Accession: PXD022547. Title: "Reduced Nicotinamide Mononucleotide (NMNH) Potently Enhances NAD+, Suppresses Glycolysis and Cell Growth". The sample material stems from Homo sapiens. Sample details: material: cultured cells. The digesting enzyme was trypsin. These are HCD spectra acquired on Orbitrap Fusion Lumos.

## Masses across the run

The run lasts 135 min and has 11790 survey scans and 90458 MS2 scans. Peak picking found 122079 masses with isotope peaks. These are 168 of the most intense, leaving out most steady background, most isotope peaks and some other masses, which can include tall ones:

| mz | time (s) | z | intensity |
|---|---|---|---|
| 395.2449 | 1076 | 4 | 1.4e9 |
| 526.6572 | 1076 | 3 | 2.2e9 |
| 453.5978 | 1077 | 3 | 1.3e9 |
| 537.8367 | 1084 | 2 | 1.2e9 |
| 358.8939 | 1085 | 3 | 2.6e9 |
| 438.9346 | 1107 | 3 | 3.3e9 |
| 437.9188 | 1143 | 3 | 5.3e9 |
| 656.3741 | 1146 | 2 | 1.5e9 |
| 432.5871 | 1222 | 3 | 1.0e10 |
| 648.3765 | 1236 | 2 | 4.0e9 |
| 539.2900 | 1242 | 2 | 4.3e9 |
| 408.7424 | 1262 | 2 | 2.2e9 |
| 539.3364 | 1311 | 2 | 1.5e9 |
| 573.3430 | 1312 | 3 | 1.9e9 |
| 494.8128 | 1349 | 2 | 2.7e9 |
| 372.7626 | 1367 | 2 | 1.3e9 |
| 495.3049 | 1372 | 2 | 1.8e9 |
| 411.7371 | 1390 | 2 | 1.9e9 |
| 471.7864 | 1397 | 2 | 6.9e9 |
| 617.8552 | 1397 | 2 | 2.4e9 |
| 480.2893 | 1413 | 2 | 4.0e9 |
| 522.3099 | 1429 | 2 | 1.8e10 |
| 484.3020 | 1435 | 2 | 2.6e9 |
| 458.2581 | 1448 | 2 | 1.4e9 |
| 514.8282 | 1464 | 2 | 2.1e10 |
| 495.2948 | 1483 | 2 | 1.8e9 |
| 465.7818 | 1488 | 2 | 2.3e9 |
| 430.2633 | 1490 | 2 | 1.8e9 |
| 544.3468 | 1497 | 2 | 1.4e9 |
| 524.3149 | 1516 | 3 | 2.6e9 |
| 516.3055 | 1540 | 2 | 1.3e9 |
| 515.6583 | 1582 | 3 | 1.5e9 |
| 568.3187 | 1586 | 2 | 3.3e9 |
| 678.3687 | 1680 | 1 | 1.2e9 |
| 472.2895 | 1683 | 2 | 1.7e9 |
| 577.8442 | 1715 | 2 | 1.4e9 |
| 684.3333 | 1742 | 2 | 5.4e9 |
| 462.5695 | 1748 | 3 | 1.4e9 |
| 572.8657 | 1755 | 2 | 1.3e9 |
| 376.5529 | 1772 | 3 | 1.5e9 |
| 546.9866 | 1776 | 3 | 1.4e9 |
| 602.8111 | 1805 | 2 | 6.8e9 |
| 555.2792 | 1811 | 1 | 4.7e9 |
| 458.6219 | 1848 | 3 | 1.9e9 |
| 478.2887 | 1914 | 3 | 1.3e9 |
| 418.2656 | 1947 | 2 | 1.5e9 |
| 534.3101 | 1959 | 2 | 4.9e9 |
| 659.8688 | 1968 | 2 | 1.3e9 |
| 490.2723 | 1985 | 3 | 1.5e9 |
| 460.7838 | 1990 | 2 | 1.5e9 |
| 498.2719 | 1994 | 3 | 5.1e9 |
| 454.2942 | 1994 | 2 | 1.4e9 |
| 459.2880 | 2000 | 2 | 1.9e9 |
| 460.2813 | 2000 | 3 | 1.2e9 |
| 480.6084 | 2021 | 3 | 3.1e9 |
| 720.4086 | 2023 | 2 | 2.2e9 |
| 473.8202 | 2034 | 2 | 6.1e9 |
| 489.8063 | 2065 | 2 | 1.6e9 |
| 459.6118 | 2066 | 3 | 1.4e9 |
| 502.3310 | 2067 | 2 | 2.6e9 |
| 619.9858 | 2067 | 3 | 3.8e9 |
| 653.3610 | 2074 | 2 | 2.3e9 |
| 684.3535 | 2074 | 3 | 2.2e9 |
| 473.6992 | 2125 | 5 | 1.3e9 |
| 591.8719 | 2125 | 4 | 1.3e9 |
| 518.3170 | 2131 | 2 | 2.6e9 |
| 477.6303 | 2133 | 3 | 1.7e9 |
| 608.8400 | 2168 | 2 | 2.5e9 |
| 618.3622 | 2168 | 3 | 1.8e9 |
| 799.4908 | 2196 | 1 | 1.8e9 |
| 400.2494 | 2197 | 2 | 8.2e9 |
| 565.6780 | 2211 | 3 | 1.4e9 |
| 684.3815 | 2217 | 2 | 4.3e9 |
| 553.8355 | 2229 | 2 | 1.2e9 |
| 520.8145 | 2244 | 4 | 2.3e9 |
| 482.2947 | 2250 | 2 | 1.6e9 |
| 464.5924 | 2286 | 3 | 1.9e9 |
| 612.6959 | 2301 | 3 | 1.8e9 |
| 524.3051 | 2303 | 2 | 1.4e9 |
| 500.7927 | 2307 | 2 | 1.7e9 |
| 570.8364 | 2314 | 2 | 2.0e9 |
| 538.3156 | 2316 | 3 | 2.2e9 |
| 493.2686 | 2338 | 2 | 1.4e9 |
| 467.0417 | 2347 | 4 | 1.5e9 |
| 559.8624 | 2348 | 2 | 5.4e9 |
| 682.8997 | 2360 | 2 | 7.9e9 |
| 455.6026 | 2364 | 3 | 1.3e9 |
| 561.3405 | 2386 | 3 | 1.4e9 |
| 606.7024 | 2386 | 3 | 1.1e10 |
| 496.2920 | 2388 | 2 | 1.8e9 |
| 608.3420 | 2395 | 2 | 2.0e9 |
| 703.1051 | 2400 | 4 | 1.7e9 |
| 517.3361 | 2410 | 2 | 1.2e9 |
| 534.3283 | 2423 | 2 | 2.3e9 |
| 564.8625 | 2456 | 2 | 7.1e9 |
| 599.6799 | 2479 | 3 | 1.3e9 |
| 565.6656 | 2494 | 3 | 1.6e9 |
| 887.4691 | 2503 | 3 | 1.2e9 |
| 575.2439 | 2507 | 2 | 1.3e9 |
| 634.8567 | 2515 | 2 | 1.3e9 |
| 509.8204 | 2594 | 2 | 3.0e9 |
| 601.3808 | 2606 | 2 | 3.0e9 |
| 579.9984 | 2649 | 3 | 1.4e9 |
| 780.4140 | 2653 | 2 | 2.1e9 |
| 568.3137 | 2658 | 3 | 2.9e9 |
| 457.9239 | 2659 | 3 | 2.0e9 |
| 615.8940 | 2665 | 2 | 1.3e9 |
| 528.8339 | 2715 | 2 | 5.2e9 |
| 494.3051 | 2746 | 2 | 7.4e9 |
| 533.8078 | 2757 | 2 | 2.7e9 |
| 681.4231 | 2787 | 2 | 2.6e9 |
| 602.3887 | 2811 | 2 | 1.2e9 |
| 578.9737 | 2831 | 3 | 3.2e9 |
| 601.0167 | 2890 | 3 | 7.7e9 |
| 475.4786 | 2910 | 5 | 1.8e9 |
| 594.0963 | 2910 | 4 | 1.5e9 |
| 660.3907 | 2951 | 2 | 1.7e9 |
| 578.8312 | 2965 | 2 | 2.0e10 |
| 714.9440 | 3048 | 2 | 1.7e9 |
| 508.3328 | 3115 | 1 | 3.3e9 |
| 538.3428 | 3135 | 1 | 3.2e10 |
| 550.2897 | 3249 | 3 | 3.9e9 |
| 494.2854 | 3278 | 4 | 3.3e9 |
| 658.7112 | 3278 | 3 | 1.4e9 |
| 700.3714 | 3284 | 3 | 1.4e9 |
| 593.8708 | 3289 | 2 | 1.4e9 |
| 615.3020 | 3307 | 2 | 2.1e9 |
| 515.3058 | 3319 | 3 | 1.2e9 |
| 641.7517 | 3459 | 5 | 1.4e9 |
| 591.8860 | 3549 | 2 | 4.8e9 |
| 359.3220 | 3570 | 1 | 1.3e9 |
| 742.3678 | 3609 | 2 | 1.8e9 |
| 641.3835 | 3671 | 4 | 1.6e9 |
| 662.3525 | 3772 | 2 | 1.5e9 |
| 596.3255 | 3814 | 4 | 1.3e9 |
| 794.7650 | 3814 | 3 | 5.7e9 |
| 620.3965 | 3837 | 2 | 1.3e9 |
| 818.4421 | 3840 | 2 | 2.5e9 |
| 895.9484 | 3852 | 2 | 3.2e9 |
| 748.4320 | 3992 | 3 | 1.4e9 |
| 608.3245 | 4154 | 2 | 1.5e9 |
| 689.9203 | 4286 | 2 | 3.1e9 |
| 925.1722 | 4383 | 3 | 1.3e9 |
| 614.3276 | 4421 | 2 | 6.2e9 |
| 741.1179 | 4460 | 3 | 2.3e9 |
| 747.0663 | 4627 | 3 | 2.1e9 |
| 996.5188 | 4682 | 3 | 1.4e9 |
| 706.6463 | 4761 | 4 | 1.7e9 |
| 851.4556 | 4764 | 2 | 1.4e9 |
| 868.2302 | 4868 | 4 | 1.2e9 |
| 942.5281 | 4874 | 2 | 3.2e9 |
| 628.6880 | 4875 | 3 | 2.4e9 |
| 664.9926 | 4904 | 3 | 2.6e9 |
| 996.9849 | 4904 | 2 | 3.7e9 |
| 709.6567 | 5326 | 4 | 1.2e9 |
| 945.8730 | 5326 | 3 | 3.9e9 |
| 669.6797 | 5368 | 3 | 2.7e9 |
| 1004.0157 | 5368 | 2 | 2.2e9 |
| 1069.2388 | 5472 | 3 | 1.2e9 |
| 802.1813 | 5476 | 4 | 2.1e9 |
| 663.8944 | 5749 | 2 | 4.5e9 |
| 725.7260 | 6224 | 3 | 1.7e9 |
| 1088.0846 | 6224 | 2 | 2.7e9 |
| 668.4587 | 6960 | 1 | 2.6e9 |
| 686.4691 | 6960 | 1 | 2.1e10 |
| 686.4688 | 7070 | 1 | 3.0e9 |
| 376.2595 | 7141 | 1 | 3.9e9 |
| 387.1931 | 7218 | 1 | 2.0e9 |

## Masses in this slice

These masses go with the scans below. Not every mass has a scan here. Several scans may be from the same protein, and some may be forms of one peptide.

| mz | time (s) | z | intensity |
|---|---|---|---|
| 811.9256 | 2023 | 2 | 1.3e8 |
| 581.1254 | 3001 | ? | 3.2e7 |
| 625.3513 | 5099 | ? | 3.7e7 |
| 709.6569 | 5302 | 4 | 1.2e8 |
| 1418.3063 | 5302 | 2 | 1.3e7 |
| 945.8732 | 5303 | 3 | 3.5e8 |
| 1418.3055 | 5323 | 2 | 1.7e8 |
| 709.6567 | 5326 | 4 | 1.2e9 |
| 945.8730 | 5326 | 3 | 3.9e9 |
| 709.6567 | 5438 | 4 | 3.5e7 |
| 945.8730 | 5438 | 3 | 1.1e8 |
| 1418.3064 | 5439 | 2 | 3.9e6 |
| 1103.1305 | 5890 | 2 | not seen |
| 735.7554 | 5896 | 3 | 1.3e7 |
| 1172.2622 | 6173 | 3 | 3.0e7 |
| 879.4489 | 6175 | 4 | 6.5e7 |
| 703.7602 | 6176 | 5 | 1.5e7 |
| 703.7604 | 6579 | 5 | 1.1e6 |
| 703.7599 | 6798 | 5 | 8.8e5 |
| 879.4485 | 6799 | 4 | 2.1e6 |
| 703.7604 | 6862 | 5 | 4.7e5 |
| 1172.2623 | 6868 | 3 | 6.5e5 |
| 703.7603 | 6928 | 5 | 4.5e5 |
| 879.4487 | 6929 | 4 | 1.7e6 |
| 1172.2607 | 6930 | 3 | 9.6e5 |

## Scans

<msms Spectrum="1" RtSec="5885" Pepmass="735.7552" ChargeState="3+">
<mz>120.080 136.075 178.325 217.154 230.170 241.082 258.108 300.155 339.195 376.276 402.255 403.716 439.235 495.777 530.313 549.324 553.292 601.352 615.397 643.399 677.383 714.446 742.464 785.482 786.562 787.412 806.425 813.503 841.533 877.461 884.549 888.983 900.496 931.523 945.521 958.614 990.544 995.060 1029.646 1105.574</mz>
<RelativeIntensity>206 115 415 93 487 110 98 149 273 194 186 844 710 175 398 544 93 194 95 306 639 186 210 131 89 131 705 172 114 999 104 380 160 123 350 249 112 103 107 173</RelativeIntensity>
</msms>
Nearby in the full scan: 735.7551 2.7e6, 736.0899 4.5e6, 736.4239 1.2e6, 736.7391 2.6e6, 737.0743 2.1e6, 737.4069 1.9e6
Matched peaks: 217.154 y2; 786.562 y5; 958.614 y7; 1029.646 y8; 402.255 b2; 549.324 b3; 677.383 b4; 806.425 b5; 877.461 b6; 990.544 b7; 1105.574 b8; 888.983 b13²⁺; 945.521 b14²⁺; 995.060 b15²⁺; 258.108 internal QE; 300.155 internal ALD; 530.313 internal GDK[+229.1629]; 601.352 internal AGDK[+229.1629]; 643.399 internal GDK[+229.1629]L; 120.080 imm. F; 230.170 whole tag
Top hit: [+229.1629]-TAFQEALDAAGDK[+229.1629]LVVV
Certainty: very strong, 99%
Other candidates: none

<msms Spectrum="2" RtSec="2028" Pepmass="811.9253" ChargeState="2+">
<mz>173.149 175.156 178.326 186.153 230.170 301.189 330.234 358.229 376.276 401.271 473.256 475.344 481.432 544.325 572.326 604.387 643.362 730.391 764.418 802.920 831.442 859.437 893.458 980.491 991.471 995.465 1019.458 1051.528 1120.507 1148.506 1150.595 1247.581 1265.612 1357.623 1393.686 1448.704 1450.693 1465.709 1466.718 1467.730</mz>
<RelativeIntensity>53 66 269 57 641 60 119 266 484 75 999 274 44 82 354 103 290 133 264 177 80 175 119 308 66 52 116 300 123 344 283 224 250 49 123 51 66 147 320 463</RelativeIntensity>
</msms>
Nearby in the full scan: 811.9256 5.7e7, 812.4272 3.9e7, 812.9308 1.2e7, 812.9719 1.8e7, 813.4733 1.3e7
Matched peaks: 376.276 y1; 475.344 y2; 604.387 y3; 764.418 y4; 893.458 y5; 980.491 y6; 1051.528 y7; 1150.595 y8; 1265.612 y9; 358.229 b1; 473.256 b2; 572.326 b3; 643.362 b4; 730.391 b5; 859.437 b6; 1019.458 b7; 1148.506 b8; 1247.581 b9; 330.234 a1; 544.325 a3; 831.442 a6; 991.471 a7; 1120.507 a8; 802.920 prec-H2O²⁺; 230.170 whole tag
Top hit: [+229.1629]-QDVASEC[+57.0215]EVK[+229.1629]
Certainty: very strong, 99%
Other candidates: none

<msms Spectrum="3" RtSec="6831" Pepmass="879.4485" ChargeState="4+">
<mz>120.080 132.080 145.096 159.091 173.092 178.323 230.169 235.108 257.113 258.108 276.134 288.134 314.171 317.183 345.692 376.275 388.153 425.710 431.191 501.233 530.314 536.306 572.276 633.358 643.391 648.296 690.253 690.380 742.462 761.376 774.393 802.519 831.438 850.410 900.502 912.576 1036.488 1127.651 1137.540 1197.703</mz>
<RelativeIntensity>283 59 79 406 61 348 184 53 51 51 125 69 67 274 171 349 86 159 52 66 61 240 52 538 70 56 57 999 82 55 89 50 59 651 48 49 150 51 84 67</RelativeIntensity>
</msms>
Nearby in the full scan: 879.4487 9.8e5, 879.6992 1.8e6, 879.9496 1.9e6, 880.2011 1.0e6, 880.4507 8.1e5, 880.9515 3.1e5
Matched peaks: 376.275 y1; 536.306 y2; 633.358 y3; 317.183 y3²⁺; 690.380 y4; 345.692 y4²⁺; 850.410 y5; 425.710 y5²⁺; 1036.488 y6; 1137.540 y7; 173.092 b2; 648.296 b6; 761.376 b7; 774.393 b13²⁺; 431.191 b4-NH3; 145.096 a2; 235.108 internal FS; 258.108 internal QE; 276.134 internal FQ; 288.134 internal TW; 314.171 internal EAL; 530.314 internal GDK[+229.1629]; 120.080 imm. F; 159.091 imm. W; 230.169 whole tag
Top hit: TAFQEALDAAGDK[+229.1629]LVVVDFSATWC[+57.0215]GPC[+57.0215]K[+229.1629]
Certainty: strong, 90%
Other candidates: none

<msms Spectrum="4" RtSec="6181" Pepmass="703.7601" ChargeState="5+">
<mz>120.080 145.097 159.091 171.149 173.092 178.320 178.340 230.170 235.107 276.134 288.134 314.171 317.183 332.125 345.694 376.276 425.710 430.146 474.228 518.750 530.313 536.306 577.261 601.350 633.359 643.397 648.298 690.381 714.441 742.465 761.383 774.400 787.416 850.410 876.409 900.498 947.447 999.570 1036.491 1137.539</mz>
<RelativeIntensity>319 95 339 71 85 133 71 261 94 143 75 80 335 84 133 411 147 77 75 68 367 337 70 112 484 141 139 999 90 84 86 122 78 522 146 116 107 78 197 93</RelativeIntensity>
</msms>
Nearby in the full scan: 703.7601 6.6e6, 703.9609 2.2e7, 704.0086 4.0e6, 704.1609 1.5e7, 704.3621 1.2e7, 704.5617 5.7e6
The same neutral mass as scan 3, at another charge, but 11 min earlier. Recurring here: scan 3's y3, y3²⁺, y4, y4²⁺, y5, y5²⁺, y6 and y7.
Matched peaks: 376.276 y1; 536.306 y2; 633.359 y3; 317.183 y3²⁺; 690.381 y4; 345.694 y4²⁺; 850.410 y5; 425.710 y5²⁺; 1036.491 y6; 518.750 y6²⁺; 1137.539 y7; 173.092 b2; 577.261 b5; 648.298 b6; 761.383 b7; 876.409 b8; 947.447 b9; 774.400 b13²⁺; 145.097 a2; 235.107 internal FS; 276.134 internal FQ; 288.134 internal TW; 314.171 internal EAL; 530.313 internal GDK[+229.1629]; 601.350 internal AGDK[+229.1629]; 643.397 internal GDK[+229.1629]L; 120.080 imm. F; 159.091 imm. W; 230.170 whole tag
Top hit: TAFQEALDAAGDK[+229.1629]LVVVDFSATWC[+57.0215]GPC[+57.0215]K[+229.1629]
Certainty: very strong, 99%
Other candidates: none

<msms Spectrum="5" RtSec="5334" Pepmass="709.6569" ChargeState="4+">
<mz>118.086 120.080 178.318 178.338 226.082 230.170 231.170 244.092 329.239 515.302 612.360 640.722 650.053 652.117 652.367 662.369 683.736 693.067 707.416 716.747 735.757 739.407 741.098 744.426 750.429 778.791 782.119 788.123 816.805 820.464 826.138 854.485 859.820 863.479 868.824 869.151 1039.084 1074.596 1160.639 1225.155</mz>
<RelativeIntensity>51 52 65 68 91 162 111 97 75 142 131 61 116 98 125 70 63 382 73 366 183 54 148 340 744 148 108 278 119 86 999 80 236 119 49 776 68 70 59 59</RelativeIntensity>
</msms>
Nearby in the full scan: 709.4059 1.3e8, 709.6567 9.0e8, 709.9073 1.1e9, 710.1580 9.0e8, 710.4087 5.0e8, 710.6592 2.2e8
Matched peaks: 118.086 y1; 231.170 y2; 744.426 y11²⁺; 329.239 b1; 515.302 b3; 662.369 b4; 739.407 b10²⁺; 612.360 b11³⁺; 650.053 b12³⁺; 693.067 b13³⁺; 716.747 b14³⁺; 750.429 b15³⁺; 788.123 b16³⁺; 826.138 b17³⁺; 869.151 b18³⁺; 226.082 internal NE-H2O; 244.092 internal NE; 120.080 imm. F; 230.170 whole tag
Top hit: [+229.1629]-VGEFSGANK[+229.1629]EK[+229.1629]LEATINELV
Certainty: very strong, 99%
Other candidates: none

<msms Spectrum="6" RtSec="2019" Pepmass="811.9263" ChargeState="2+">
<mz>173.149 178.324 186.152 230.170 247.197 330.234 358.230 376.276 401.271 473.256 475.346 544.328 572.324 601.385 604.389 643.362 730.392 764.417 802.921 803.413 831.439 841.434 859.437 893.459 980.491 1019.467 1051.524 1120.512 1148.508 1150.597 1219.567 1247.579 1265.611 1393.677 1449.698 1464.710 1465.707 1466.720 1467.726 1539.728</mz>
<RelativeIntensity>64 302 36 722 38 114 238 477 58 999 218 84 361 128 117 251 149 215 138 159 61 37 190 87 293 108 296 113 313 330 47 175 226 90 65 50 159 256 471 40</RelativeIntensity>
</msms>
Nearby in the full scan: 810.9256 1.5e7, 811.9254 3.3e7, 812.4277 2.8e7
Same precursor as scan 2 and at about the same time. Recurring here: scan 2's y1, y2, y3, y4, y5, y6, y7 and y8.
Matched peaks: 376.276 y1; 475.346 y2; 604.389 y3; 764.417 y4; 893.459 y5; 980.491 y6; 1051.524 y7; 1150.597 y8; 358.230 b1; 473.256 b2; 572.324 b3; 643.362 b4; 730.392 b5; 859.437 b6; 1019.467 b7; 1148.508 b8; 1247.579 b9; 330.234 a1; 544.328 a3; 831.439 a6; 1120.512 a8; 802.921 prec-H2O²⁺; 803.413 prec-NH3²⁺; 230.170 whole tag
Top hit: [+229.1629]-QDVASEC[+57.0215]EVK[+229.1629]
Certainty: very strong, 99%
Other candidates: none

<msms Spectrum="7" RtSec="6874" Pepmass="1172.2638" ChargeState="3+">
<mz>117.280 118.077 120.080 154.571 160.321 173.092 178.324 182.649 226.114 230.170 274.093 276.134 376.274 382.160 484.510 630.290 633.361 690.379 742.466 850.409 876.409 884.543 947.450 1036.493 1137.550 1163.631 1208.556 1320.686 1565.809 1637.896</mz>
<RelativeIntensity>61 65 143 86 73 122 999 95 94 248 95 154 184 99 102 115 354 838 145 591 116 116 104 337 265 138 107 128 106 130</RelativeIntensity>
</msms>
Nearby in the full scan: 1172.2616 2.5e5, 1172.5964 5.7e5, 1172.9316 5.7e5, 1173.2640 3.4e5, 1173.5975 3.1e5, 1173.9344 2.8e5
Same neutral mass as scan 3, at another charge. The peaks in common include scan 3's b2, y1, y3, y4, y5, y6 and y7.
Matched peaks: 376.274 y1; 633.361 y3; 690.379 y4; 850.409 y5; 1036.493 y6; 1137.550 y7; 1208.556 y8; 173.092 b2; 876.409 b8; 947.450 b9; 630.290 b6-H2O; 276.134 internal FQ; 120.080 imm. F; 230.170 whole tag
Top hit: TAFQEALDAAGDK[+229.1629]LVVVDFSATWC[+57.0215]GPC[+57.0215]K[+229.1629]
Certainty: strong, 90%
Other candidates: none

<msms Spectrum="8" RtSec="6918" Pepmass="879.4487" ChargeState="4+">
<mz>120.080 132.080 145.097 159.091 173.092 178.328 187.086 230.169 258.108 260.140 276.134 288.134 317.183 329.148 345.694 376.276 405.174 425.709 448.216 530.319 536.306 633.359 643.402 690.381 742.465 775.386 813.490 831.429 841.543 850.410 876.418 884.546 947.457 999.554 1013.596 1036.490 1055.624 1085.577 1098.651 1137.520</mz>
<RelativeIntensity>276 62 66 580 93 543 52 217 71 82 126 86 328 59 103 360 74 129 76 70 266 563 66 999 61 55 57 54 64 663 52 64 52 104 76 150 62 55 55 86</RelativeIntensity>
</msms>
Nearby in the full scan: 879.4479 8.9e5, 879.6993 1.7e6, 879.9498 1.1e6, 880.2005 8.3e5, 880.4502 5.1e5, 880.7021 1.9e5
The same precursor as scan 3. The peaks in common include scan 3's y2, y3, y3²⁺, y4, y4²⁺, y5, y5²⁺ and y6.
Matched peaks: 376.276 y1; 536.306 y2; 633.359 y3; 317.183 y3²⁺; 690.381 y4; 345.694 y4²⁺; 850.410 y5; 425.709 y5²⁺; 1036.490 y6; 173.092 b2; 448.216 b4; 145.097 a2; 258.108 internal QE; 260.140 internal TW-CO; 276.134 internal FQ; 288.134 internal TW; 329.148 internal QEA; 405.174 internal FQE; 643.402 internal GDK[+229.1629]L; 120.080 imm. F; 159.091 imm. W; 230.169 whole tag
Top hit: TAFQEALDAAGDK[+229.1629]LVVVDFSATWC[+57.0215]GPC[+57.0215]K[+229.1629]
Certainty: strong, 90%
Other candidates: none

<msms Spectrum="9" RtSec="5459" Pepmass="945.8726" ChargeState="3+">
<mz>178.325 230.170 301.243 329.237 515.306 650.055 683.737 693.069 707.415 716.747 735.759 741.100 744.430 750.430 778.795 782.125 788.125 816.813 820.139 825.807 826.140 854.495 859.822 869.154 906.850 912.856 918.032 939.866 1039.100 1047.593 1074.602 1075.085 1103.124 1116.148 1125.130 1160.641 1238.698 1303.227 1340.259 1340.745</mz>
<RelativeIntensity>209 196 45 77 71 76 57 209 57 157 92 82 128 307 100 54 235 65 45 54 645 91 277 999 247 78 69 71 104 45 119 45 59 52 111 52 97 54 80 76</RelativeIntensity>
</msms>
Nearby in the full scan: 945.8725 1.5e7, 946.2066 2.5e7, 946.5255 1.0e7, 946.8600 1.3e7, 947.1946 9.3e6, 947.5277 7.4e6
The same neutral mass as scan 5, at another charge, but 2 min later. The peaks in common include scan 5's b1, b3 and y11²⁺.
Matched peaks: 744.430 y11²⁺; 329.237 b1; 515.306 b3; 918.032 b11²⁺; 1039.100 b13²⁺; 1074.602 b14²⁺; 1125.130 b15²⁺; 1238.698 b17²⁺; 1303.227 b18²⁺; 1116.148 b15-H2O²⁺; 301.243 a1; 939.866 prec-H2O³⁺; 230.170 whole tag
Top hit: [+229.1629]-VGEFSGANK[+229.1629]EK[+229.1629]LEATINELV
Certainty: strong, 90%
Other candidates: none

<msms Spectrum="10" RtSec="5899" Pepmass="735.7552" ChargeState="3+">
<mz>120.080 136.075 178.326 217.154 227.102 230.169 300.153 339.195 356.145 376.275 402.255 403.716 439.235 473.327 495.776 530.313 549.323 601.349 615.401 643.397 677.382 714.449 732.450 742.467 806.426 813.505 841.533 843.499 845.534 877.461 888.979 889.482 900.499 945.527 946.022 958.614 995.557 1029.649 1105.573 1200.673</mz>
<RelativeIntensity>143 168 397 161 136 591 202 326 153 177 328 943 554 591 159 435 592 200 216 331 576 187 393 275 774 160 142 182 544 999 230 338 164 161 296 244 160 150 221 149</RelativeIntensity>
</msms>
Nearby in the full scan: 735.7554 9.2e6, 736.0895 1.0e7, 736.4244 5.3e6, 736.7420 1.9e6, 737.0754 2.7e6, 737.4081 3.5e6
Same precursor as scan 1 and at about the same time. The peaks in common include scan 1's b5, b6, b8, b13²⁺, b14²⁺, y2, y7 and y8.
Matched peaks: 217.154 y2; 958.614 y7; 1029.649 y8; 402.255 b2; 549.323 b3; 677.382 b4; 806.426 b5; 877.461 b6; 1105.573 b8; 888.979 b13²⁺; 945.527 b14²⁺; 300.153 internal ALD; 530.313 internal GDK[+229.1629]; 601.349 internal AGDK[+229.1629]; 643.397 internal GDK[+229.1629]L; 120.080 imm. F; 230.169 whole tag; 889.482 b13²⁺ M+1; 946.022 b14²⁺ M+1
Top hit: [+229.1629]-TAFQEALDAAGDK[+229.1629]LVVV
Certainty: very strong, 99%
Other candidates: none

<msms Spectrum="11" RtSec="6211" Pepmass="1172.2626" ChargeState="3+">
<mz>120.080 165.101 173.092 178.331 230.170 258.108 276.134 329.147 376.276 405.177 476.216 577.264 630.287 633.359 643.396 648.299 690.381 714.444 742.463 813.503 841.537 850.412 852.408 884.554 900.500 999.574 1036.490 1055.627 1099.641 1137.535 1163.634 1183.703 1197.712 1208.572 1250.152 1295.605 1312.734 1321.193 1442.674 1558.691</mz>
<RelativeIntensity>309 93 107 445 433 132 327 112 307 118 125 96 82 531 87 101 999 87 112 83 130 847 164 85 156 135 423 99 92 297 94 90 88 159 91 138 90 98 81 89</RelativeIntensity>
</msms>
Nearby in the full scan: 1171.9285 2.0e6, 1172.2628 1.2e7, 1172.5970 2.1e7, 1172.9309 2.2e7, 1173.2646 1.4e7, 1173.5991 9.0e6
The same neutral mass as scan 8, at another charge, but 12 min earlier. The peaks in common include that scan's b2, y1, y3, y4, y5 and y6.
Matched peaks: 376.276 y1; 633.359 y3; 690.381 y4; 850.412 y5; 1036.490 y6; 1137.535 y7; 1208.572 y8; 1295.605 y9; 1442.674 y10; 173.092 b2; 577.264 b5; 648.299 b6; 630.287 b6-H2O; 258.108 internal QE; 276.134 internal FQ; 329.147 internal QEA; 405.177 internal FQE; 476.216 internal AFQE; 643.396 internal GDK[+229.1629]L; 120.080 imm. F; 230.170 whole tag
Top hit: TAFQEALDAAGDK[+229.1629]LVVVDFSATWC[+57.0215]GPC[+57.0215]K[+229.1629]
Certainty: strong, 90%
Other candidates: none

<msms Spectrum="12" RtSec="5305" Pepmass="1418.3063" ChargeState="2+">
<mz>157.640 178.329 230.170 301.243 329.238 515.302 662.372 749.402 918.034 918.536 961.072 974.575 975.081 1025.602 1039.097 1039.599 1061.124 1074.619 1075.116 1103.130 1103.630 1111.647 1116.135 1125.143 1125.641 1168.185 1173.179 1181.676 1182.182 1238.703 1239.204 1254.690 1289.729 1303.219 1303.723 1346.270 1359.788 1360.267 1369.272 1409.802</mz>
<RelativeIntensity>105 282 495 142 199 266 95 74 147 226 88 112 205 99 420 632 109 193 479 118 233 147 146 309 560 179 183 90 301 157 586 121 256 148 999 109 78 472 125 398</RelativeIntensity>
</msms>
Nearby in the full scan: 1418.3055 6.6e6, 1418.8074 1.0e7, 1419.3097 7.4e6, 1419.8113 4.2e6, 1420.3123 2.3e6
Same neutral mass as scan 5, in a different charge state and at about the same time. The peaks in common include that scan's b1, b3 and b4.
Matched peaks: 329.238 b1; 515.302 b3; 662.372 b4; 749.402 b5; 918.034 b11²⁺; 974.575 b12²⁺; 1039.097 b13²⁺; 1074.619 b14²⁺; 1125.143 b15²⁺; 1181.676 b16²⁺; 1238.703 b17²⁺; 1303.219 b18²⁺; 1116.135 b15-H2O²⁺; 1173.179 b16-NH3²⁺; 301.243 a1; 1409.802 prec-NH3²⁺; 230.170 whole tag; 918.536 b11²⁺ M+1; 975.081 b12²⁺ M+1; 1039.599 b13²⁺ M+1; 1075.116 b14²⁺ M+1; 1125.641 b15²⁺ M+1
Top hit: [+229.1629]-VGEFSGANK[+229.1629]EK[+229.1629]LEATINELV
Certainty: very strong, 99%
Other candidates: none

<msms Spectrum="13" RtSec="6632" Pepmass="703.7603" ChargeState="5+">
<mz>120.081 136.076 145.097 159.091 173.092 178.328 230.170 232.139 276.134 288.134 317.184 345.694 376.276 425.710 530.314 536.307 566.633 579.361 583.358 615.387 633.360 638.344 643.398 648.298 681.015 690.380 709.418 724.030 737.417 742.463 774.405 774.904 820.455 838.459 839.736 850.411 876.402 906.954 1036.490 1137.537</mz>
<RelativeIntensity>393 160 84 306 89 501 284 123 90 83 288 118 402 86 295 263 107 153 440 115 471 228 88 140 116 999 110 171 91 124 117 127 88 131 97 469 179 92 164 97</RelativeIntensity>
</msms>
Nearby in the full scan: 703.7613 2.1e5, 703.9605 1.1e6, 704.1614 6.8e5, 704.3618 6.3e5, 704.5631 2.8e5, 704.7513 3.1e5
Same neutral mass as scan 3, in a different charge state, but 3 min earlier. The peaks in common include scan 3's y3, y3²⁺, y4, y4²⁺, y5, y5²⁺, y6 and y7.
Matched peaks: 376.276 y1; 536.307 y2; 633.360 y3; 317.184 y3²⁺; 690.380 y4; 345.694 y4²⁺; 850.411 y5; 425.710 y5²⁺; 1036.490 y6; 1137.537 y7; 173.092 b2; 648.298 b6; 876.402 b8; 774.405 b13²⁺; 145.097 a2; 276.134 internal FQ; 288.134 internal TW; 530.314 internal GDK[+229.1629]; 643.398 internal GDK[+229.1629]L; 120.081 imm. F; 159.091 imm. W; 230.170 whole tag; 774.904 b13²⁺ M+1
Top hit: TAFQEALDAAGDK[+229.1629]LVVVDFSATWC[+57.0215]GPC[+57.0215]K[+229.1629]
Certainty: strong, 90%
Other candidates: none

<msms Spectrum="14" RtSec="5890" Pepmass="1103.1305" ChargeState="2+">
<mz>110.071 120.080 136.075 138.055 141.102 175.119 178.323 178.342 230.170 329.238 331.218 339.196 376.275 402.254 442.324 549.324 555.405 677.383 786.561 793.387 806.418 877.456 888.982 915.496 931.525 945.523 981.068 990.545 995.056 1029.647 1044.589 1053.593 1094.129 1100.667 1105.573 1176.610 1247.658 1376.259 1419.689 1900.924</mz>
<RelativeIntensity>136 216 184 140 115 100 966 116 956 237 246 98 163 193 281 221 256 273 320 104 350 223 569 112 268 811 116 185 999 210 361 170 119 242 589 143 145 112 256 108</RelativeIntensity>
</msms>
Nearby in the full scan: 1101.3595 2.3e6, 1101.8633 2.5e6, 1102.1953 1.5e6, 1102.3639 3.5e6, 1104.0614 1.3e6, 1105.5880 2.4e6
Same neutral mass as scan 1, in a different charge state and at about the same time. Shared peaks include that scan's b6, b7, b8, b13²⁺, b14²⁺, b15²⁺, y5 and y8.
Matched peaks: 786.561 y5; 1029.647 y8; 331.218 b1; 402.254 b2; 549.324 b3; 677.383 b4; 806.418 b5; 877.456 b6; 990.545 b7; 1105.573 b8; 1176.610 b9; 1247.658 b10; 1419.689 b12; 888.982 b13²⁺; 945.523 b14²⁺; 995.056 b15²⁺; 1044.589 b16²⁺; 1094.129 prec-H2O²⁺; 120.080 imm. F; 230.170 whole tag
Top hit: [+229.1629]-TAFQEALDAAGDK[+229.1629]LVVV
Certainty: very strong, 99%
Other candidates: none

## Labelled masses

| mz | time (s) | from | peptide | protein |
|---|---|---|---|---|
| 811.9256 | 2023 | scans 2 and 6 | [+229.1629]-QDVASEC[+57.0215]EVK[+229.1629] | TXN |
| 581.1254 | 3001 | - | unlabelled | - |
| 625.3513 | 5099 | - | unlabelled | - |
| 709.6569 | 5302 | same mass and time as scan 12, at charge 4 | [+229.1629]-VGEFSGANK[+229.1629]EK[+229.1629]LEATINELV | TXN |
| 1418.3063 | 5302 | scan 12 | [+229.1629]-VGEFSGANK[+229.1629]EK[+229.1629]LEATINELV | TXN |
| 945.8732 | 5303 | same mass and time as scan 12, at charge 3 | [+229.1629]-VGEFSGANK[+229.1629]EK[+229.1629]LEATINELV | TXN |
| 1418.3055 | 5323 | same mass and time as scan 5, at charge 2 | [+229.1629]-VGEFSGANK[+229.1629]EK[+229.1629]LEATINELV | TXN |
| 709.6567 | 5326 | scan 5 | [+229.1629]-VGEFSGANK[+229.1629]EK[+229.1629]LEATINELV | TXN |
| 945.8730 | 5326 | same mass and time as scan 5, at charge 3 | [+229.1629]-VGEFSGANK[+229.1629]EK[+229.1629]LEATINELV | TXN |
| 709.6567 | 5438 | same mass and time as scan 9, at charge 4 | [+229.1629]-VGEFSGANK[+229.1629]EK[+229.1629]LEATINELV | TXN |
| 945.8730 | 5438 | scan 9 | [+229.1629]-VGEFSGANK[+229.1629]EK[+229.1629]LEATINELV | TXN |
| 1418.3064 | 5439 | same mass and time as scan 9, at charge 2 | [+229.1629]-VGEFSGANK[+229.1629]EK[+229.1629]LEATINELV | TXN |
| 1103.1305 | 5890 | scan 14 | [+229.1629]-TAFQEALDAAGDK[+229.1629]LVVV | TXN |
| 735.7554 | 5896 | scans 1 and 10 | [+229.1629]-TAFQEALDAAGDK[+229.1629]LVVV | TXN |
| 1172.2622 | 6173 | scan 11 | TAFQEALDAAGDK[+229.1629]LVVVDFSATWC[+57.0215]GPC[+57.0215]K[+229.1629] | TXN |
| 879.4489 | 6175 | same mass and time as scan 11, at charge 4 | TAFQEALDAAGDK[+229.1629]LVVVDFSATWC[+57.0215]GPC[+57.0215]K[+229.1629] | TXN |
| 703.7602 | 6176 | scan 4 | TAFQEALDAAGDK[+229.1629]LVVVDFSATWC[+57.0215]GPC[+57.0215]K[+229.1629] | TXN |
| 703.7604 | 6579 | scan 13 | TAFQEALDAAGDK[+229.1629]LVVVDFSATWC[+57.0215]GPC[+57.0215]K[+229.1629] | TXN |
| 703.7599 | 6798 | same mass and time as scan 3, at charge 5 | TAFQEALDAAGDK[+229.1629]LVVVDFSATWC[+57.0215]GPC[+57.0215]K[+229.1629] | TXN |
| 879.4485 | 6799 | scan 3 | TAFQEALDAAGDK[+229.1629]LVVVDFSATWC[+57.0215]GPC[+57.0215]K[+229.1629] | TXN |
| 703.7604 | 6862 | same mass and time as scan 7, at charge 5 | TAFQEALDAAGDK[+229.1629]LVVVDFSATWC[+57.0215]GPC[+57.0215]K[+229.1629] | TXN |
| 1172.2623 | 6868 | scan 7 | TAFQEALDAAGDK[+229.1629]LVVVDFSATWC[+57.0215]GPC[+57.0215]K[+229.1629] | TXN |
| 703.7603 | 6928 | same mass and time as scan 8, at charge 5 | TAFQEALDAAGDK[+229.1629]LVVVDFSATWC[+57.0215]GPC[+57.0215]K[+229.1629] | TXN |
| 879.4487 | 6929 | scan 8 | TAFQEALDAAGDK[+229.1629]LVVVDFSATWC[+57.0215]GPC[+57.0215]K[+229.1629] | TXN |
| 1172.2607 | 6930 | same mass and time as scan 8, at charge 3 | TAFQEALDAAGDK[+229.1629]LVVVDFSATWC[+57.0215]GPC[+57.0215]K[+229.1629] | TXN |

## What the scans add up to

- Scans 1, 2, 3, 4, 5, 6, 7, 8, 9, 10, 11, 12, 13 and 14: 4 peptides of Thioredoxin (TXN, P10599). These scans cover residues 9-36, 63-72 and 86-105 of its 105 residues.